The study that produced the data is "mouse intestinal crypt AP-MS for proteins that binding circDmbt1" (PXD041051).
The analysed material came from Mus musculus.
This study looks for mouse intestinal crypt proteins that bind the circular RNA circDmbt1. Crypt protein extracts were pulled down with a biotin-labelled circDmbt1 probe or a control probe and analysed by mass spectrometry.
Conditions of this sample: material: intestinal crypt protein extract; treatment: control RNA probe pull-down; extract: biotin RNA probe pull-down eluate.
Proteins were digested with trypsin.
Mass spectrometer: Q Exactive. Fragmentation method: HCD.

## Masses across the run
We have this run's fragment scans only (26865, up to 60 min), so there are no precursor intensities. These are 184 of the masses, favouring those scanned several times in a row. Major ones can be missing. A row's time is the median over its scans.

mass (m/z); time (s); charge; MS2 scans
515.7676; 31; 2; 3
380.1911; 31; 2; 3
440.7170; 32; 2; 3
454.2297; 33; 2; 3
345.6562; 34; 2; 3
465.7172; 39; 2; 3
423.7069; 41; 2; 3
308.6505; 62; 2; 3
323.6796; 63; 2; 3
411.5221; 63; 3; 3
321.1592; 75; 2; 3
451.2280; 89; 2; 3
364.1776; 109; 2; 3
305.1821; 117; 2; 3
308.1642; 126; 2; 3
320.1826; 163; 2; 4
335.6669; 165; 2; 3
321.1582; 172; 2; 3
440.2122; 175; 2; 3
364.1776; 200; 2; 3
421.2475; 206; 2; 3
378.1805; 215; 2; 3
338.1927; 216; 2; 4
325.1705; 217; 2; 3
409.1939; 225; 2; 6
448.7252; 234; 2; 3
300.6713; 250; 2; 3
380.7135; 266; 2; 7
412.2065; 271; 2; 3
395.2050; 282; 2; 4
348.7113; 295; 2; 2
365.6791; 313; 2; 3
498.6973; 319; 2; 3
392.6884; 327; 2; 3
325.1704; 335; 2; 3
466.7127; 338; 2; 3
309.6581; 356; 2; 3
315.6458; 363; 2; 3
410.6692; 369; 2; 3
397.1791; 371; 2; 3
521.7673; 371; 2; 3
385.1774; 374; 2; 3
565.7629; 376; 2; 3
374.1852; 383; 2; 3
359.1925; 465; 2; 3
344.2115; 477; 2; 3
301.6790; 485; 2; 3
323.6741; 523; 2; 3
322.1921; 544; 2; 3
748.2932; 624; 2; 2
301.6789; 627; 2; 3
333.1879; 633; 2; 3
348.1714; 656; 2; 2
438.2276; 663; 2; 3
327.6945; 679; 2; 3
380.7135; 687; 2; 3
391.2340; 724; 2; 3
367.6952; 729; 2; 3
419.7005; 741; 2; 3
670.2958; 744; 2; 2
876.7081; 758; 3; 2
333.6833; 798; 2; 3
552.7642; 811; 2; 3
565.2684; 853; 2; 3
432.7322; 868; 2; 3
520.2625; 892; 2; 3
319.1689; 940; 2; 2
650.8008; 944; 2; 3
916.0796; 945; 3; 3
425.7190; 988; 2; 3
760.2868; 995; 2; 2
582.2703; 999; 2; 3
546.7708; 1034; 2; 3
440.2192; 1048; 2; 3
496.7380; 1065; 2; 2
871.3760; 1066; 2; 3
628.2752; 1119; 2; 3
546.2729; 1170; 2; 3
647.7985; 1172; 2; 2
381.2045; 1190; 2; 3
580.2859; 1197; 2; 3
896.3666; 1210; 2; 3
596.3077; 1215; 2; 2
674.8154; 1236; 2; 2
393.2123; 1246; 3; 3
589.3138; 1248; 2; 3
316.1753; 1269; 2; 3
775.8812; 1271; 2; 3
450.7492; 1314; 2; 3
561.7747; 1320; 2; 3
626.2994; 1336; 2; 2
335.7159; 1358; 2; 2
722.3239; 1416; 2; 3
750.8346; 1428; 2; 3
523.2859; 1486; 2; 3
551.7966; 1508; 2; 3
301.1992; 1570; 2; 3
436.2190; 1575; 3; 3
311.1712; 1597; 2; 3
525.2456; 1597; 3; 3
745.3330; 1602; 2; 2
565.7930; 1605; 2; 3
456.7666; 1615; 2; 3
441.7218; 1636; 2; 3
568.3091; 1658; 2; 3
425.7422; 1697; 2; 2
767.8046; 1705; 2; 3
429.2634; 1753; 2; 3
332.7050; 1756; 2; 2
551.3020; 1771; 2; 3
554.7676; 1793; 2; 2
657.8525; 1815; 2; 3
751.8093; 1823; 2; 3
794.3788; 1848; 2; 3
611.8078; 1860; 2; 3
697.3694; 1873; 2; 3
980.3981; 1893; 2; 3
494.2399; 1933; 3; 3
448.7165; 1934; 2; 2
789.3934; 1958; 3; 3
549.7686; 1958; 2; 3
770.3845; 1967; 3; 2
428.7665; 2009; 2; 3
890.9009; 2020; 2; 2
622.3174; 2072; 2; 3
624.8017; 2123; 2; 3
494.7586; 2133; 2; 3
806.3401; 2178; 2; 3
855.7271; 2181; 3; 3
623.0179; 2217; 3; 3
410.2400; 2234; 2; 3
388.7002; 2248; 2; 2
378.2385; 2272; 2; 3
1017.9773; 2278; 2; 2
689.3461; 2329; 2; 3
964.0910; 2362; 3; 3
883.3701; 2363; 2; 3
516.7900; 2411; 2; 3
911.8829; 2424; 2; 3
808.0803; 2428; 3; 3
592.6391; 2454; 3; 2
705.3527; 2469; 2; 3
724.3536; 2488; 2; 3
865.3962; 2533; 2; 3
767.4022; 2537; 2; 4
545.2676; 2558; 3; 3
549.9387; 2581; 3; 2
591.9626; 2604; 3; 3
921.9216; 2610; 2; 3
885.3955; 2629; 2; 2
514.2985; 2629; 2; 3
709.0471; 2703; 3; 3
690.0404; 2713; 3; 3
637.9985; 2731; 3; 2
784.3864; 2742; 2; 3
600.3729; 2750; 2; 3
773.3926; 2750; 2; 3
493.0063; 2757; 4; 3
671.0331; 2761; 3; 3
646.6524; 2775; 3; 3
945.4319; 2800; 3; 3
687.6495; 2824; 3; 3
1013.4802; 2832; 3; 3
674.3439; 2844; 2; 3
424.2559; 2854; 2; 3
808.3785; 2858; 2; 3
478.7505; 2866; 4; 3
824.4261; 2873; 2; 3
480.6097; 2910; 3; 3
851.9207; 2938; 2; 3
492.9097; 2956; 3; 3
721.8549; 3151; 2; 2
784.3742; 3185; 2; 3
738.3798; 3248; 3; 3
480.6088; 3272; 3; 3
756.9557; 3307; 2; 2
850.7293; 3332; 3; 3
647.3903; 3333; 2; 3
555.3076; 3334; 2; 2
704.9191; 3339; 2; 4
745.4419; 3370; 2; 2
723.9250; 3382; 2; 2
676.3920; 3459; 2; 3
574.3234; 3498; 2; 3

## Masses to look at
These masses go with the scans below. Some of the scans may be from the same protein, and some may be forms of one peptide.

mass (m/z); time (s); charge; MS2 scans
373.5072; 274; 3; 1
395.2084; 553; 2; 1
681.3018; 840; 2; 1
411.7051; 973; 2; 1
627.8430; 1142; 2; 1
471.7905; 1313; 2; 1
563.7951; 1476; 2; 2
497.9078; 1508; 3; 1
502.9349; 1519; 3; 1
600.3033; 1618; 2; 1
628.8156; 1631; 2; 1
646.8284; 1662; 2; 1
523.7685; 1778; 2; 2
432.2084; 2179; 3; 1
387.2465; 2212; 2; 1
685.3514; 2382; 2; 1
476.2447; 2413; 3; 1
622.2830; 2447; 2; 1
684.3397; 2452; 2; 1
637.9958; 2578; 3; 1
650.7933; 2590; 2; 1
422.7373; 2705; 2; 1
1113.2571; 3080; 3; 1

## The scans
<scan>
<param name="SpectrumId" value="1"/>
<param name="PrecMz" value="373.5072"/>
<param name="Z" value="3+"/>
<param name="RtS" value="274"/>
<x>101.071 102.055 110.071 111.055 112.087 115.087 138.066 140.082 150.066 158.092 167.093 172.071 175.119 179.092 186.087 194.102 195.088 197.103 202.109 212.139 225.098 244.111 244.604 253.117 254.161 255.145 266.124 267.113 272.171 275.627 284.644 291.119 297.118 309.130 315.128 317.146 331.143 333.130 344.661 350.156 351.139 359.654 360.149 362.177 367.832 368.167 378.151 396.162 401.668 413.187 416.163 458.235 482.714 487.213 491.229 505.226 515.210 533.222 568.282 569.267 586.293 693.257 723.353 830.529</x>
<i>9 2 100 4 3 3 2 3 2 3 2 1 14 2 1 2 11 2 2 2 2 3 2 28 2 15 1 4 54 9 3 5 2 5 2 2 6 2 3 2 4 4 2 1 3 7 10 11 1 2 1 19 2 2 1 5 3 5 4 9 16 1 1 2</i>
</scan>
First choice: HGNSHQGEPR
Certainty: 99%
Identified fragments:
y1+: 175.119
y2+: 272.171
y4+: 458.235
y5+: 586.293
y6+: 723.353
y6++: 362.177
y9++: 491.229
b2+: 195.088
b3+: 309.130
b4+: 396.162
b5+: 533.222
b5++: 267.113
b6++: 331.143
b7++: 359.654
y1-NH3+: 158.092
y2-H2O+: 254.161
y2-NH3+: 255.145
y5-H2O+: 568.282
y5-NH3+: 569.267
y5-H2O++: 284.644
y9-NH3++: 482.714
b3-H2O+: 291.119
b4-H2O+: 378.151
b5-H2O+: 515.210
b7-NH3++: 351.139
a2+: 167.093
a4+: 368.167
a5+: 505.226
parent-NH3+++: 367.832
GN internal: 172.071
QG internal: 186.087
SH-CO internal: 197.103
SH internal: 225.098
HQ internal: 266.124
QGE-H2O internal: 297.118
QGE internal: 315.128
imm(Q): 101.071
imm(E): 102.055
imm(H): 110.071
imm(R-NH3): 112.087

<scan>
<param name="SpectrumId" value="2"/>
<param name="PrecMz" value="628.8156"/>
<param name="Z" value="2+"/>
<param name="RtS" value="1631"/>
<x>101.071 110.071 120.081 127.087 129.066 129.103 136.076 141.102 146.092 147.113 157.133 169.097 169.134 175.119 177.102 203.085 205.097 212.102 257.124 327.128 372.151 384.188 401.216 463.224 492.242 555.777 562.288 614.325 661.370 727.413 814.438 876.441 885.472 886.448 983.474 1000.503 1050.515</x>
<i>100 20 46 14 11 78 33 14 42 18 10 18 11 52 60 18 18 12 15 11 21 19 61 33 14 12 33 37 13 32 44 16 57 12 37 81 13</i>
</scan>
First choice: (+57.02)-AQDASLNVPER
Certainty: 85%
Identified fragments:
y1+: 175.119
y3+: 401.216
y5+: 614.325
y6+: 727.413
y7+: 814.438
y8+: 885.472
y9+: 1000.503
b1+: 129.066
b2+: 257.124
b3+: 372.151
y3-NH3+: 384.188
y9-NH3+: 983.474
y9-NH3++: 492.242
y10-H2O++: 555.777
a1+: 101.071

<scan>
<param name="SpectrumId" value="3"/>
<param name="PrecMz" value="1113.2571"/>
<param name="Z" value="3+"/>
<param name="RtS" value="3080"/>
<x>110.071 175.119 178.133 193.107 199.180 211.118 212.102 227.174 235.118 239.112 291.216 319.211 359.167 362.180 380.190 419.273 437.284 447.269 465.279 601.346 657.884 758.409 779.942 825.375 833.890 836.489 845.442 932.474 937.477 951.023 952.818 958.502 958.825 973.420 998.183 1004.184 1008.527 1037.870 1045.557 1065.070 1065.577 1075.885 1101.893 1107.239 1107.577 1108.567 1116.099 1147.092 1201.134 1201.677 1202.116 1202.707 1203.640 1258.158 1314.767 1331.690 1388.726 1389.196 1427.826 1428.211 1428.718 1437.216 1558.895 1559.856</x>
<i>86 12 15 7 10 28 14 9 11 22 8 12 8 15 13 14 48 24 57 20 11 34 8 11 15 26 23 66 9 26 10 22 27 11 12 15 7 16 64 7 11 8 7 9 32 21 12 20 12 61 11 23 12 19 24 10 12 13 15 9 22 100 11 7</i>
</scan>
First choice: no peptide assigned

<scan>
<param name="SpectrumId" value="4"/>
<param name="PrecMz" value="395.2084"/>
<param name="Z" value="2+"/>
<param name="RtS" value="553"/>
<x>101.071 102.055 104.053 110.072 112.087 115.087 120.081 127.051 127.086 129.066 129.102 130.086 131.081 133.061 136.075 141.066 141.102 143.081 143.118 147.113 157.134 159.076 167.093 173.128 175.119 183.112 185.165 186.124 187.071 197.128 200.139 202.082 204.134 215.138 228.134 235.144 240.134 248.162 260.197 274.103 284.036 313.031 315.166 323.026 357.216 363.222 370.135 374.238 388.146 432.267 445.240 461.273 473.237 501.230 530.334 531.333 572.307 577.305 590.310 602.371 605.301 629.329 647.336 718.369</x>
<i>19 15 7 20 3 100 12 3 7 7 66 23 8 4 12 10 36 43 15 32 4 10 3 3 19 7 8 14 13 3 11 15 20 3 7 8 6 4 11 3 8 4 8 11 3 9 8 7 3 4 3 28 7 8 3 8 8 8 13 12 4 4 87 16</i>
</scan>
First choice: AAGESNLK
Certainty: 99%
Identified fragments:
y1+: 147.113
y2+: 260.197
y3+: 374.238
y4+: 461.273
y5+: 590.310
y6+: 647.336
y7+: 718.369
b2+: 143.081
y1-H2O+: 129.102
y1-NH3+: 130.086
y3-NH3+: 357.216
y5-H2O+: 572.307
y6-H2O+: 629.329
y6-H2O++: 315.166
a2+: 115.087
AG-CO internal: 101.071
AG internal: 129.066
GE-CO internal: 159.076
GE internal: 187.071
NL-CO internal: 200.139
SN internal: 202.082
NL internal: 228.134
GES internal: 274.103
GESN internal: 388.146
imm(E): 102.055

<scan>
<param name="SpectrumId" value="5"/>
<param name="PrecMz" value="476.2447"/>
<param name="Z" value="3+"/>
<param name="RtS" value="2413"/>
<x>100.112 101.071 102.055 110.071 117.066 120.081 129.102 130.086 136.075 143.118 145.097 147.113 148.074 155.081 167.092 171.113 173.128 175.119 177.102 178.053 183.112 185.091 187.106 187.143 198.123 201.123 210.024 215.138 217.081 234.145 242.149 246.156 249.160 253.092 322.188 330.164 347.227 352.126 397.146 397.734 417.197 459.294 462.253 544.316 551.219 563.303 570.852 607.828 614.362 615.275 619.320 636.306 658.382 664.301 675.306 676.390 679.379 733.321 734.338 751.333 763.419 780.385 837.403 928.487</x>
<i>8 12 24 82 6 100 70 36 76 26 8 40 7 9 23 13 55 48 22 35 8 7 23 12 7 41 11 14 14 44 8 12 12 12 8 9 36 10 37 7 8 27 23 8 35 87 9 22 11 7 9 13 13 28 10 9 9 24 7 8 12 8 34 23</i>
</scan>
First choice: SDH(+57.02)PGISITDLSK
Certainty: 40%
Lower-ranked matches: (+57.02)-SDHPGISITDLSK 30%
The doubt is over which residue is modified.
Identified fragments (first sequence):
y1+: 147.113
y2+: 234.145
y3+: 347.227
y4+: 462.253
y5+: 563.303
y6+: 676.390
y7+: 763.419
b3+: 397.146
b5+: 551.219
b6+: 664.301
b7+: 751.333
y1-H2O+: 129.102
y1-NH3+: 130.086
y6-H2O+: 658.382
b7-H2O+: 733.321
a6+: 636.306
ITD internal: 330.164
SITD internal: 417.197
imm(H): 110.071

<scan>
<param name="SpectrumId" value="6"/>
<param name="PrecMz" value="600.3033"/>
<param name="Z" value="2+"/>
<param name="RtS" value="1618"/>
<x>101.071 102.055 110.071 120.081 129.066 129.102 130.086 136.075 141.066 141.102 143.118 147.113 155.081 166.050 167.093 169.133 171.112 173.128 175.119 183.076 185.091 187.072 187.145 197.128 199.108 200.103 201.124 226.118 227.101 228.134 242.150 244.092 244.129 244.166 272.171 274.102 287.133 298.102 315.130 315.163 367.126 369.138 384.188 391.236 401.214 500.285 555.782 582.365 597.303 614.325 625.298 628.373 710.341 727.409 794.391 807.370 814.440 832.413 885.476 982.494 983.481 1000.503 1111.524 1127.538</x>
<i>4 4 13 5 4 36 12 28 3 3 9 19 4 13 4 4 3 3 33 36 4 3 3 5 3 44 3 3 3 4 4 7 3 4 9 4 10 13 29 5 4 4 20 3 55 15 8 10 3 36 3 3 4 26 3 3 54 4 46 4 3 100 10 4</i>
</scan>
Compared with scan 2, the neutral mass is about 57.02 Da lighter. Shared peaks include scan 2's y1+, y3+, y5+, y6+, y7+, y8+ and y9+. Moved by the same mass: that scan's b2+ to 200.103, b3+ to 315.130.
First choice: AQDASLNVPER
Certainty: 99%
Identified fragments:
y1+: 175.119
y3+: 401.214
y4+: 500.285
y5+: 614.325
y6+: 727.409
y7+: 814.440
y8+: 885.476
y9+: 1000.503
b2+: 200.103
b3+: 315.130
y3-NH3+: 384.188
y5-NH3+: 597.303
y9-H2O+: 982.494
y9-NH3+: 983.481
y10-H2O++: 555.782
b2-NH3+: 183.076
b3-NH3+: 298.102
b4-NH3+: 369.138
a3+: 287.133
VP-CO internal: 169.133
SL-CO internal: 173.128
DA internal: 187.072
VP internal: 197.128
PE-CO internal: 199.108
SL internal: 201.124
PE internal: 227.101
LN internal: 228.134
QD internal: 244.092
DAS internal: 274.102
SLN internal: 315.163
imm(Q): 101.071
imm(E): 102.055

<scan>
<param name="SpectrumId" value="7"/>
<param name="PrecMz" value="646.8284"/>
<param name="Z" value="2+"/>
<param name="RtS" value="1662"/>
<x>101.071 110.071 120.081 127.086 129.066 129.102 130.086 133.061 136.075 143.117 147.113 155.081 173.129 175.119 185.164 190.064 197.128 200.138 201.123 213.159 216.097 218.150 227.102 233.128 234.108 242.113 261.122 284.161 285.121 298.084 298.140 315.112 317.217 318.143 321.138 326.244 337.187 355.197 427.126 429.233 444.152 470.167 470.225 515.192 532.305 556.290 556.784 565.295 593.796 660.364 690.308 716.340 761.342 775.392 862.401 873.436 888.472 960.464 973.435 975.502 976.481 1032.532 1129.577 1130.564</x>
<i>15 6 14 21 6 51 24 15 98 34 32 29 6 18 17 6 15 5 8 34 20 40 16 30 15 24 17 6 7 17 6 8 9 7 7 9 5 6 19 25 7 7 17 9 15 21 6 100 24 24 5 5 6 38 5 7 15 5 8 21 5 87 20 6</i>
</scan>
First choice: YPGSLDQSQVAK
Certainty: 99%
Identified fragments:
y1+: 147.113
y2+: 218.150
y3+: 317.217
y5+: 532.305
y6+: 660.364
y7+: 775.392
y8+: 888.472
y9+: 975.502
y10+: 1032.532
y11+: 1129.577
y11++: 565.295
b2+: 261.122
b3+: 318.143
b7+: 761.342
y1-H2O+: 129.102
y1-NH3+: 130.086
y2-H2O+: 200.138
y2-NH3+: 201.123
y11-H2O++: 556.290
y11-NH3++: 556.784
a2+: 233.128
PG-CO internal: 127.086
PG internal: 155.081
QS internal: 216.097
PGS internal: 242.113
PGSL internal: 355.197
PGSLD internal: 470.225
imm(Q): 101.071
imm(Y): 136.075

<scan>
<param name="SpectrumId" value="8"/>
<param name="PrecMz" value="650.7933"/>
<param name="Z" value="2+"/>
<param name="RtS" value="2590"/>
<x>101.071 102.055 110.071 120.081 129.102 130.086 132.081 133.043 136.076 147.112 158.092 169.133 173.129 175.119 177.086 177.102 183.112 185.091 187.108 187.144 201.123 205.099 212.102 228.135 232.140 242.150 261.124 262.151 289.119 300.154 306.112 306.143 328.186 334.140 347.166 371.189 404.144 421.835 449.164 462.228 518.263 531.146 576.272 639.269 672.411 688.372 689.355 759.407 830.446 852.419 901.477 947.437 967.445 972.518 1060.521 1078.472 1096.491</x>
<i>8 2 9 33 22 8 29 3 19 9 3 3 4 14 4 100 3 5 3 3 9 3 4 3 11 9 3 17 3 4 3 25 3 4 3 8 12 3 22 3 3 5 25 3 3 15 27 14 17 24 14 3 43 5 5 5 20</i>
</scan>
First choice: (+57.02)-FEDYLNAESR
Certainty: 85%
Identified fragments:
y1+: 175.119
y2+: 262.151
y4+: 462.228
y5+: 576.272
y6+: 689.355
y7+: 852.419
y8+: 967.445
y9+: 1096.491
b1+: 205.099
b2+: 334.140
b3+: 449.164
y1-NH3+: 158.092
y9-H2O+: 1078.472
a1+: 177.102
a2+: 306.143
LN internal: 228.135
imm(E): 102.055
imm(F): 120.081
imm(Y): 136.076

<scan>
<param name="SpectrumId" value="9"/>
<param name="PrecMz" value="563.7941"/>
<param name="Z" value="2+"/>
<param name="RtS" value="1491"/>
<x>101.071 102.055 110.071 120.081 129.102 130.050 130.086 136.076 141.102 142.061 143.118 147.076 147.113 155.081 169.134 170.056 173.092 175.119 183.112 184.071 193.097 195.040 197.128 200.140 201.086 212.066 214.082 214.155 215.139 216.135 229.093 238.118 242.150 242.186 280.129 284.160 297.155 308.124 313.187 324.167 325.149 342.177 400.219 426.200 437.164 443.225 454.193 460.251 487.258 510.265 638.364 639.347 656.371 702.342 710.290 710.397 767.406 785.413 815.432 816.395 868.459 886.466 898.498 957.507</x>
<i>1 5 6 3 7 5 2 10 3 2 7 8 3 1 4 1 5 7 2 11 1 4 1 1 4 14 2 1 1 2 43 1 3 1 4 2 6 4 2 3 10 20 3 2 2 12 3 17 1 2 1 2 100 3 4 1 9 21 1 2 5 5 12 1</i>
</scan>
First choice: NNLEPVPSTR
Certainty: 99%
Identified fragments:
y1+: 175.119
y4+: 460.251
y6+: 656.371
y7+: 785.413
y8+: 898.498
b2+: 229.093
b3+: 342.177
y4-NH3+: 443.225
y6-H2O+: 638.364
y6-NH3+: 639.347
y7-H2O+: 767.406
b2-NH3+: 212.066
b3-H2O+: 324.167
b3-NH3+: 325.149
b4-NH3+: 454.193
PV-CO internal: 169.134
PV internal: 197.128
VPS internal: 284.160
imm(E): 102.055

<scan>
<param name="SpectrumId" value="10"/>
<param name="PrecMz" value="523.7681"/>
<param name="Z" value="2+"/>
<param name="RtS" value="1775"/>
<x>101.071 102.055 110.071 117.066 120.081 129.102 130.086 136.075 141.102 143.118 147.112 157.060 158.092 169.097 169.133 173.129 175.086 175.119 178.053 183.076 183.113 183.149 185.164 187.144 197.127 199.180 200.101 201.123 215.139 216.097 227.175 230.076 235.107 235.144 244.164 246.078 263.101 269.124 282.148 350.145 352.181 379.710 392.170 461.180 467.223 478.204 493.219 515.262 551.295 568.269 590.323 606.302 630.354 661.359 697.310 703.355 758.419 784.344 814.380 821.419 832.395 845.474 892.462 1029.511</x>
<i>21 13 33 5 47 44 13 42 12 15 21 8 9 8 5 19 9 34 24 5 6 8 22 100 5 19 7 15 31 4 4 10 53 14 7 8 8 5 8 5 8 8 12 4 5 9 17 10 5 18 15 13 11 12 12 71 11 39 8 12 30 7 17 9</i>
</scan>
First choice: TIEPLTC(+57.02)GR
Certainty: 99%
Identified fragments:
y1+: 175.119
y3+: 392.170
y4+: 493.219
y5+: 606.302
y6+: 703.355
y6++: 352.181
y7+: 832.395
b2+: 215.139
y1-NH3+: 158.092
y7-H2O+: 814.380
b2-H2O+: 197.127
a2+: 187.144
imm(E): 102.055

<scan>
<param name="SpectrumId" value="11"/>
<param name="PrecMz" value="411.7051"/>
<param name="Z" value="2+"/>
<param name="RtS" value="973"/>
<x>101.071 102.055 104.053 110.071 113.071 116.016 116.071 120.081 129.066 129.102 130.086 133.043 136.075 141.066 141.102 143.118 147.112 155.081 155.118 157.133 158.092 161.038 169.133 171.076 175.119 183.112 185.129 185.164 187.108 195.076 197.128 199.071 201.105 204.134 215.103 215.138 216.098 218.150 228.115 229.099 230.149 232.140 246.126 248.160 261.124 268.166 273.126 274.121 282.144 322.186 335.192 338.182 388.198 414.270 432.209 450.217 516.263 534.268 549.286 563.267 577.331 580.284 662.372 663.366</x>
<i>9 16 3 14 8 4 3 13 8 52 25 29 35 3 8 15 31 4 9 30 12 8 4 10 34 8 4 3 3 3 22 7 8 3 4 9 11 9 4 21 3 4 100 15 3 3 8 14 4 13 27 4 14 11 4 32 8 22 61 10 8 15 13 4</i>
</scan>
First choice: C(+57.02)LVDSTK
Certainty: 99%
Identified fragments:
y1+: 147.112
y2+: 248.160
y3+: 335.192
y4+: 450.217
y5+: 549.286
y6+: 662.372
b2+: 274.121
y1-H2O+: 129.102
y1-NH3+: 130.086
y2-H2O+: 230.149
y4-H2O+: 432.209
a1+: 133.043
a2+: 246.126

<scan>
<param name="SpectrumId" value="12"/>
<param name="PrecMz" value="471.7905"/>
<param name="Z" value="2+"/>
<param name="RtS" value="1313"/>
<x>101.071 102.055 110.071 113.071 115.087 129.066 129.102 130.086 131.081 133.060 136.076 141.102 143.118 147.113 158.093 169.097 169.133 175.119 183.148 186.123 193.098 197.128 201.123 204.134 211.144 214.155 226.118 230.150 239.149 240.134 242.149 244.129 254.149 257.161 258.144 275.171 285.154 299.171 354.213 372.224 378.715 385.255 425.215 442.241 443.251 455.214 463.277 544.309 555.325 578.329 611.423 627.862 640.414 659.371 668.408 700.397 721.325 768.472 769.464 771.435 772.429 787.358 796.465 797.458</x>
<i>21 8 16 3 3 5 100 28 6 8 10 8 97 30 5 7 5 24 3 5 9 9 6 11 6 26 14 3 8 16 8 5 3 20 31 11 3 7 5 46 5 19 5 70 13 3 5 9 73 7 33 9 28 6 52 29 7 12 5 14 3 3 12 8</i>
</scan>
First choice: RAVDLIQK
Certainty: 70%
Identified fragments:
y1+: 147.113
y2+: 275.171
b4+: 442.241
b5+: 555.325
b6+: 668.408
b7+: 796.465
y1-H2O+: 129.102
y1-NH3+: 130.086
y2-H2O+: 257.161
y2-NH3+: 258.144
b4-NH3+: 425.215
a6+: 640.414
a7+: 768.472
parent-NH3++: 463.277
imm(Q): 101.071

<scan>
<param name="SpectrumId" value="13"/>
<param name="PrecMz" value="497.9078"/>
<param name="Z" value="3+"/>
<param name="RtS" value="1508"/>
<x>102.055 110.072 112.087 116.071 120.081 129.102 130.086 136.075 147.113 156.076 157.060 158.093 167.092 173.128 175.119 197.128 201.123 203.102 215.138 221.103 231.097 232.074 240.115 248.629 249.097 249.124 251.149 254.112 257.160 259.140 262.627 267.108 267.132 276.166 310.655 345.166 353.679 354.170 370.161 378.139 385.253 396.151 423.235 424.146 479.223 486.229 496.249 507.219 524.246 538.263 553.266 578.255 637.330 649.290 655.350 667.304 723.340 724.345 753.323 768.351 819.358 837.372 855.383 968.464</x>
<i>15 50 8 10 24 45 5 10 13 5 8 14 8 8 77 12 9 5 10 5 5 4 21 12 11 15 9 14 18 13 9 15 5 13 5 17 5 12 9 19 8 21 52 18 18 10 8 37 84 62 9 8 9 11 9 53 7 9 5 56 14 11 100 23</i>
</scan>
First choice: KEEHLSTEDFTR
Certainty: 99%
Identified fragments:
y1+: 175.119
y2+: 276.166
y3+: 423.235
y4+: 538.263
y5+: 667.304
y6+: 768.351
y7+: 855.383
y8+: 968.464
y9++: 553.266
b4+: 524.246
b4++: 262.627
b5+: 637.330
y1-NH3+: 158.093
y2-NH3+: 259.140
y5-H2O+: 649.290
y7-H2O+: 837.372
b3-NH3+: 370.161
b4-NH3+: 507.219
b4-NH3++: 254.112
b5-NH3++: 310.655
b6-H2O++: 353.679
b6-NH3++: 354.170
a4+: 496.249
LS-CO internal: 173.128
LS internal: 201.123
TE-CO internal: 203.102
TE internal: 231.097
EH-H2O internal: 249.097
FT internal: 249.124
HL internal: 251.149
EH internal: 267.108
EEH-H2O internal: 378.139
EEH internal: 396.151
imm(E): 102.055
imm(H): 110.072
imm(R-NH3): 112.087
imm(F): 120.081

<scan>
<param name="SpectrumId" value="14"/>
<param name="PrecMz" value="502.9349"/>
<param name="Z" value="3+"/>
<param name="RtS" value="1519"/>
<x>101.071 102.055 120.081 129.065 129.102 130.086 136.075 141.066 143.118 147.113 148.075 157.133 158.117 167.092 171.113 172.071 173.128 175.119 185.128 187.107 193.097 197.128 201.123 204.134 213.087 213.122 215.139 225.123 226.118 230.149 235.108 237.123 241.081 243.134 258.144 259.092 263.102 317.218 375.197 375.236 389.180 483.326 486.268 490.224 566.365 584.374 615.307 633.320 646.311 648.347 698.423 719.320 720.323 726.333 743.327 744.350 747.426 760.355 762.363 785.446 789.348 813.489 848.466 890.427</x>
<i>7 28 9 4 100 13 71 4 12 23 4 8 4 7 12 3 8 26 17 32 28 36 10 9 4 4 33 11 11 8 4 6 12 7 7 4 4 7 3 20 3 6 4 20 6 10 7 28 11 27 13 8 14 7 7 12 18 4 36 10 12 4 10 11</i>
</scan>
First choice: KLAAVTYNGVDNNK
Certainty: 99%
Identified fragments:
y1+: 147.113
y3+: 375.197
y4+: 490.224
y6+: 646.311
y7+: 760.355
b5+: 483.326
b6+: 584.374
y1-H2O+: 129.102
y1-NH3+: 130.086
y7-NH3+: 743.327
b6-H2O+: 566.365
b12-NH3++: 615.307
imm(Y): 136.075

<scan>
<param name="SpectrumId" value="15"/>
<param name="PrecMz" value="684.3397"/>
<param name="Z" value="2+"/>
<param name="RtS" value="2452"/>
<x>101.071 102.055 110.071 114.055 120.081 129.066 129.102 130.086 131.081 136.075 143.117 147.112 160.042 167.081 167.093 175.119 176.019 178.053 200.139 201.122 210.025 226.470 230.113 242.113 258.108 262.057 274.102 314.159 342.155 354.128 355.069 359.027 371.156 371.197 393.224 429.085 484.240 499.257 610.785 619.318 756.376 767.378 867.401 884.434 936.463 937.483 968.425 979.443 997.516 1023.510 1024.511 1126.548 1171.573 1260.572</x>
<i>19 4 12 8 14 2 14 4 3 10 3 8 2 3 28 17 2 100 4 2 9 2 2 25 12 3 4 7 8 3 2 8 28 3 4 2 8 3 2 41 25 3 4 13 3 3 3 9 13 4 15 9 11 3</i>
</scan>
First choice: (+42.01)-AQELQHPEFAR
Certainty: 99%
Identified fragments:
y1+: 175.119
y3+: 393.224
y5+: 619.318
y6+: 756.376
y7+: 884.434
y8+: 997.516
b1+: 114.055
b2+: 242.113
b3+: 371.156
b4+: 484.240
y7-NH3+: 867.401
b3-NH3+: 354.128
QE-CO internal: 230.113
QE internal: 258.108
imm(Q): 101.071
imm(E): 102.055
imm(H): 110.071
imm(F): 120.081

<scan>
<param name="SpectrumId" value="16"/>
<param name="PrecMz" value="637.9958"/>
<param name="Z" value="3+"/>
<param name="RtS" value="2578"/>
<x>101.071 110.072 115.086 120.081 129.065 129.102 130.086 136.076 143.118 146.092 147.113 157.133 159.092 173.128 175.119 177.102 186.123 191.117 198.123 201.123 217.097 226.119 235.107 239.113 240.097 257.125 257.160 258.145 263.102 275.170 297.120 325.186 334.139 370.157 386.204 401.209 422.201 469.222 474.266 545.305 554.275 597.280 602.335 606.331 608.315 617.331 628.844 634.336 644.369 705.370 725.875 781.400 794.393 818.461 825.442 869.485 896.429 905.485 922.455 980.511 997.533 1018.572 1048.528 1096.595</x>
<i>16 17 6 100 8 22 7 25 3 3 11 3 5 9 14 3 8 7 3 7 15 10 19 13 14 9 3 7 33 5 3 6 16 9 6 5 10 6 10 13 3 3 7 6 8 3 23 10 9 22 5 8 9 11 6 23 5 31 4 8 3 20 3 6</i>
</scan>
First choice: FDALTMHVQPQVAAQQK
Certainty: 99%
Identified fragments:
y1+: 147.113
y2+: 275.170
y4+: 474.266
y5+: 545.305
y6+: 644.369
y8+: 869.485
y9+: 997.533
y10+: 1096.595
y11++: 617.331
y15++: 825.442
b2+: 263.102
b3+: 334.139
y1-H2O+: 129.102
y1-NH3+: 130.086
y2-H2O+: 257.160
y2-NH3+: 258.145
y3-NH3+: 386.204
y9-NH3+: 980.511
y14-NH3++: 781.400
a2+: 235.107
QP-CO internal: 198.123
QP internal: 226.119
VQP internal: 325.186
TMHV internal: 469.222
imm(Q): 101.071
imm(H): 110.072
imm(F): 120.081
Probably co-isolated: QQISLATQMVR (2+, m/z 637.85): y1+ 175.119, b2+ 257.125, y5+ 634.336, y6+ 705.370, y8+ 905.485, y9+ 1018.572

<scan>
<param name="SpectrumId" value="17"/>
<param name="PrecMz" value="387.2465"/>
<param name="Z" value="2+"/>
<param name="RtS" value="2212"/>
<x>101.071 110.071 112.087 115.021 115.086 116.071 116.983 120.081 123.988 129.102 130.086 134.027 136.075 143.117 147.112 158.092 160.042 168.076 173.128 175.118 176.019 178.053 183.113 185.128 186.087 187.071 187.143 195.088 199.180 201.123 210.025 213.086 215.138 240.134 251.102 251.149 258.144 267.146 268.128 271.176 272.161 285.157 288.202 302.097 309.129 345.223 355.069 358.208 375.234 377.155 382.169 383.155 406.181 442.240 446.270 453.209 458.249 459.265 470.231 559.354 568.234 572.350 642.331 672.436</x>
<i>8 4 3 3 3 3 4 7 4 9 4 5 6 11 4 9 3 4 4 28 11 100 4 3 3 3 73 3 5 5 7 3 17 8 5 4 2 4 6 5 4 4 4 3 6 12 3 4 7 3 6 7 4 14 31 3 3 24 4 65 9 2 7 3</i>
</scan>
First choice: TLIASIR
Certainty: 99%
Identified fragments:
y1+: 175.118
y2+: 288.202
y3+: 375.234
y4+: 446.270
y5+: 559.354
y6+: 672.436
b2+: 215.138
y1-NH3+: 158.092
y2-NH3+: 271.176
y3-NH3+: 358.208
a2+: 187.143
IAS internal: 272.161
imm(R-NH3): 112.087

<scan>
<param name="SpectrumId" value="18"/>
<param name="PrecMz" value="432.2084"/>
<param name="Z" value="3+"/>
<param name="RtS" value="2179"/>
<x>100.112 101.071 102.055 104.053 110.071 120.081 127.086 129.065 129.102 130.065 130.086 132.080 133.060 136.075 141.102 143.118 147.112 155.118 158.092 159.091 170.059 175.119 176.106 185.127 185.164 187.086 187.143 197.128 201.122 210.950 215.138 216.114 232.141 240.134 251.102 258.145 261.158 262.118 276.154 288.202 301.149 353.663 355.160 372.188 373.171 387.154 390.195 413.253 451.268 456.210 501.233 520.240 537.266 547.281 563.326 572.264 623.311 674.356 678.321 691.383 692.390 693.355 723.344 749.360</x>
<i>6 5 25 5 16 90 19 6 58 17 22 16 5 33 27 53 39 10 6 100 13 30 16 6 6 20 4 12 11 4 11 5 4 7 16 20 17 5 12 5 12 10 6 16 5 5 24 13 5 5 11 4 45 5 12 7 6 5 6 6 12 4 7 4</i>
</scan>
First choice: (+57.02)-KDAEAWFNEK
Certainty: 70%
Identified fragments:
y1+: 147.112
y2+: 276.154
y3+: 390.195
y4+: 537.266
y5+: 723.344
b2+: 301.149
b3+: 372.188
b4+: 501.233
b5+: 572.264
y1-H2O+: 129.102
y1-NH3+: 130.086
y2-H2O+: 258.145
y3-NH3+: 373.171
y3-NH3++: 187.086
y4-NH3+: 520.240
y5-NH3++: 353.663
b3-NH3+: 355.160
FN internal: 262.118
imm(E): 102.055
imm(F): 120.081
imm(W): 159.091

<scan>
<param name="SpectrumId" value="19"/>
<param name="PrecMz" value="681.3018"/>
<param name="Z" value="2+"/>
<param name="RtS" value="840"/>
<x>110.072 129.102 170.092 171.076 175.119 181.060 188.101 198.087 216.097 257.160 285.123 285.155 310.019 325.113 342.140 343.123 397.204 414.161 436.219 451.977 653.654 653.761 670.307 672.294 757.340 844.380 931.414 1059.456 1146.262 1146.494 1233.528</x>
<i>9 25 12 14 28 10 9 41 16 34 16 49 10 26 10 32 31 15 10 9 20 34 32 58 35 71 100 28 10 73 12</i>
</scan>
First choice: QSSGASSSSFSSSR
Certainty: 99%
Identified fragments:
y1+: 175.119
y4+: 436.219
y6+: 670.307
y7+: 757.340
y8+: 844.380
y9+: 931.414
y11+: 1059.456
y12+: 1146.494
y13+: 1233.528
b2+: 216.097
b2-H2O+: 198.087
b3-H2O+: 285.123
b4-H2O+: 342.140
b4-NH3+: 343.123
b5-NH3+: 414.161
a2+: 188.101
parent-H2O++: 672.294

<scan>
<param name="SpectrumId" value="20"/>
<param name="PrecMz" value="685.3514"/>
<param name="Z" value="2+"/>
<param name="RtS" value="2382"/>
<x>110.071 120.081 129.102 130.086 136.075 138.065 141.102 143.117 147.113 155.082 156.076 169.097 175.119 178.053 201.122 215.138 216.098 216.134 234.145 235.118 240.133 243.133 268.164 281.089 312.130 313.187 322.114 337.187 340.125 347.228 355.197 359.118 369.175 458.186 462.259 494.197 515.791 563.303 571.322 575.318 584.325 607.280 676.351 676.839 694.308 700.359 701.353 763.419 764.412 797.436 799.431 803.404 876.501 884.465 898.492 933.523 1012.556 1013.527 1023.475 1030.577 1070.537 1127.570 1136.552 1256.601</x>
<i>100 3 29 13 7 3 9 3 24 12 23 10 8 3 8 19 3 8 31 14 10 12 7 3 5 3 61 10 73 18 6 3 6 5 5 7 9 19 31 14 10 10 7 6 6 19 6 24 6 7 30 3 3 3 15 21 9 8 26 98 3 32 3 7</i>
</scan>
First choice: SDHPGISITDLSK
Certainty: 99%
Identified fragments:
y1+: 147.113
y2+: 234.145
y3+: 347.228
y4+: 462.259
y5+: 563.303
y7+: 763.419
y8+: 876.501
y9+: 933.523
y10+: 1030.577
y10++: 515.791
y11++: 584.325
b3+: 340.125
b5+: 494.197
b6+: 607.280
b7+: 694.308
b10+: 1023.475
b11+: 1136.552
y1-H2O+: 129.102
y1-NH3+: 130.086
y2-H2O+: 216.134
y10-H2O+: 1012.556
y11-H2O++: 575.318
b3-H2O+: 322.114
a3+: 312.130
parent-H2O++: 676.351
parent-NH3++: 676.839
PG internal: 155.082
IS internal: 201.122
IT internal: 215.138
HP internal: 235.118
PGI internal: 268.164
PGIS internal: 355.197
imm(H): 110.071

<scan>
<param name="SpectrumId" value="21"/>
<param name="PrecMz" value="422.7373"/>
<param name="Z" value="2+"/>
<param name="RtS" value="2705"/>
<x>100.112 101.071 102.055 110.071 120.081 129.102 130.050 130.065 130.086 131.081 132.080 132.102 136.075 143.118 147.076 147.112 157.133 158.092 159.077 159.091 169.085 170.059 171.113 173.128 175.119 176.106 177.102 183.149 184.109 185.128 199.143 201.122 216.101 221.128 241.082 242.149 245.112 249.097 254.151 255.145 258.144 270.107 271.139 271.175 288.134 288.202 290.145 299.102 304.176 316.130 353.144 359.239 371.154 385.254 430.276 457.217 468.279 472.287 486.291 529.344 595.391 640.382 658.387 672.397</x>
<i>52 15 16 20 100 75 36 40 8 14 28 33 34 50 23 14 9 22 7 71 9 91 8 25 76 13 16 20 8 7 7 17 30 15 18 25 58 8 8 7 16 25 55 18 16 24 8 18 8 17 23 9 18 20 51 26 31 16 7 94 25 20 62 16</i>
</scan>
First choice: WEVAALR
Certainty: 95%
Identified fragments:
y1+: 175.119
y2+: 288.202
y3+: 359.239
y4+: 430.276
y5+: 529.344
y6+: 658.387
b2+: 316.130
y1-NH3+: 158.092
y2-NH3+: 271.175
y6-H2O+: 640.382
a2+: 288.134
VAA internal: 242.149
imm(E): 102.055
imm(W): 159.091

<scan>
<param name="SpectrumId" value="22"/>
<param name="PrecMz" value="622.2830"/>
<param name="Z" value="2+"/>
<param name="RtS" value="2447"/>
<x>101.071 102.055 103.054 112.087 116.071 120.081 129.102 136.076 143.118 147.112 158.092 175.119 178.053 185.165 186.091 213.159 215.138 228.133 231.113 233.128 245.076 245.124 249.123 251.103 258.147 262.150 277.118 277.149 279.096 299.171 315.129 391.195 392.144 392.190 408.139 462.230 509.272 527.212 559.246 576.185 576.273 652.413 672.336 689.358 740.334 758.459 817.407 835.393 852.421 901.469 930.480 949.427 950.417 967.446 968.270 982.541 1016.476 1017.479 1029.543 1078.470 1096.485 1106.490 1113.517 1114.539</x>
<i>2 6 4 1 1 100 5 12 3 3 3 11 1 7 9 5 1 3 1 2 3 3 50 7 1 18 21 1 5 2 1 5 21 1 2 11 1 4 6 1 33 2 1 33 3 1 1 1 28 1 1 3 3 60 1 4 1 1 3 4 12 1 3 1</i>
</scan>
Compared with scan 8, this peptide measures about 57.02 Da lighter. The peaks in common include scan 8's y1+, y2+, y4+, y5+, y6+, y7+, y8+ and y9+. Shifted by that mass: scan 8's b2+ to 277.118, b3+ to 392.144.
First choice: FEDYLNAESR
Certainty: 99%
Identified fragments:
y1+: 175.119
y2+: 262.150
y3+: 391.195
y4+: 462.230
y5+: 576.273
y6+: 689.358
y7+: 852.421
y8+: 967.446
y9+: 1096.485
b2+: 277.118
b3+: 392.144
y1-NH3+: 158.092
y2-NH3+: 245.124
y5-NH3+: 559.246
y6-NH3+: 672.336
y7-NH3+: 835.393
y8-H2O+: 949.427
y8-NH3+: 950.417
y9-H2O+: 1078.470
a2+: 249.123
LN internal: 228.133
ED internal: 245.076
DY-CO internal: 251.103
DY internal: 279.096
LNA internal: 299.171
NAE internal: 315.129
EDY internal: 408.139
imm(E): 102.055
imm(R-NH3): 112.087
imm(F): 120.081
imm(Y): 136.076

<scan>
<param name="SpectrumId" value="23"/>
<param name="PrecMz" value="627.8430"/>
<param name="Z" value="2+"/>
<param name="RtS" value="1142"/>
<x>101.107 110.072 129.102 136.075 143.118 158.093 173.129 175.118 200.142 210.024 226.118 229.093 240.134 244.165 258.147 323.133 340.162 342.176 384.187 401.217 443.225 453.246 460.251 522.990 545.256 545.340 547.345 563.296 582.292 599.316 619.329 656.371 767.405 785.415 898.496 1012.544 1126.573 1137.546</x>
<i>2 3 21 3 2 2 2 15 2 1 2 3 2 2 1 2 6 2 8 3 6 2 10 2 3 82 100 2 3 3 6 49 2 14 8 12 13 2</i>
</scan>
Against scan 9, the neutral mass is about 128.10 Da heavier. Recurring here: scan 9's y1+, y4+, y6+, y7+ and y8+.
First choice: KNNLEPVPSTR
Certainty: 99%
Identified fragments:
y1+: 175.118
y4+: 460.251
y6+: 656.371
y7+: 785.415
y8+: 898.496
y9+: 1012.544
y10+: 1126.573
b5+: 599.316
y1-NH3+: 158.093
y4-NH3+: 443.225
y7-H2O+: 767.405
b2-NH3+: 226.118
b3-NH3+: 340.162
b4-NH3+: 453.246
b5-NH3+: 582.292
a1+: 101.107
parent-NH3++: 619.329
NNL internal: 342.176

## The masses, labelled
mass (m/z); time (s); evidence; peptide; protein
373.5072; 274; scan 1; HGNSHQGEPR; KRT10 of Homo sapiens (or a close relative), a contaminant
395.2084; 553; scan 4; AAGESNLK; Aldh1b1
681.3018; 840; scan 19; QSSGASSSSFSSSR; Ddx3x
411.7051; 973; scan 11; C(+57.02)LVDSTK; Llgl2
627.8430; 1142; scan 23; KNNLEPVPSTR; Vil1
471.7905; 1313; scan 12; RAVDLIQK (uncertain); Fen1, if the peptide is right
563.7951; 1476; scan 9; NNLEPVPSTR; Vil1
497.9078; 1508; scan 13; KEEHLSTEDFTR; Vil1
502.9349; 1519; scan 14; KLAAVTYNGVDNNK; Septin7
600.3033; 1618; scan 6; AQDASLNVPER; Mybbp1a
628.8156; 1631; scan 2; (+57.02)-AQDASLNVPER; Mybbp1a
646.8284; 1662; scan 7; YPGSLDQSQVAK; B4galnt1
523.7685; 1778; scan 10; TIEPLTC(+57.02)GR; Ascc3
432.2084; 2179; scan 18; (+57.02)-KDAEAWFNEK (uncertain); KRT10 of Homo sapiens (or a close relative), a contaminant, if the peptide is right
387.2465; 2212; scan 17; TLIASIR; B4galnt1
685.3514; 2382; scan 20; SDHPGISITDLSK; Ssrp1
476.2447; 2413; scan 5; SDH(+57.02)PGISITDLSK (only a guess); Ssrp1, if the peptide is right
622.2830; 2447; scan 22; FEDYLNAESR; Septin7
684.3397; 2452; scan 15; (+42.01)-AQELQHPEFAR; Scin
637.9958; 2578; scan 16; FDALTMHVQPQVAAQQK; Vil1
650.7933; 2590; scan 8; (+57.02)-FEDYLNAESR; Septin7
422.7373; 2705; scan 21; WEVAALR; Uqcrc2
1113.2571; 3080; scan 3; unassigned; -

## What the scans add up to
- Scans 7 and 17: 2 peptides of Beta-1,4 N-acetylgalactosaminyltransferase 1 (B4galnt1, Q09200). These scans cover residues 294-300 and 506-517 of its 533 residues.
- Scans 8, 14 and 22: 2 peptides of Septin-7 (Septin7, O55131). These scans cover residues 137-146 and 312-325 of its 436 residues.
- Scans 9, 13, 16 and 23: 4 peptides of Villin-1 (Vil1, Q62468). These scans cover residues 375-391, 506-516 and 789-800 of its 827 residues.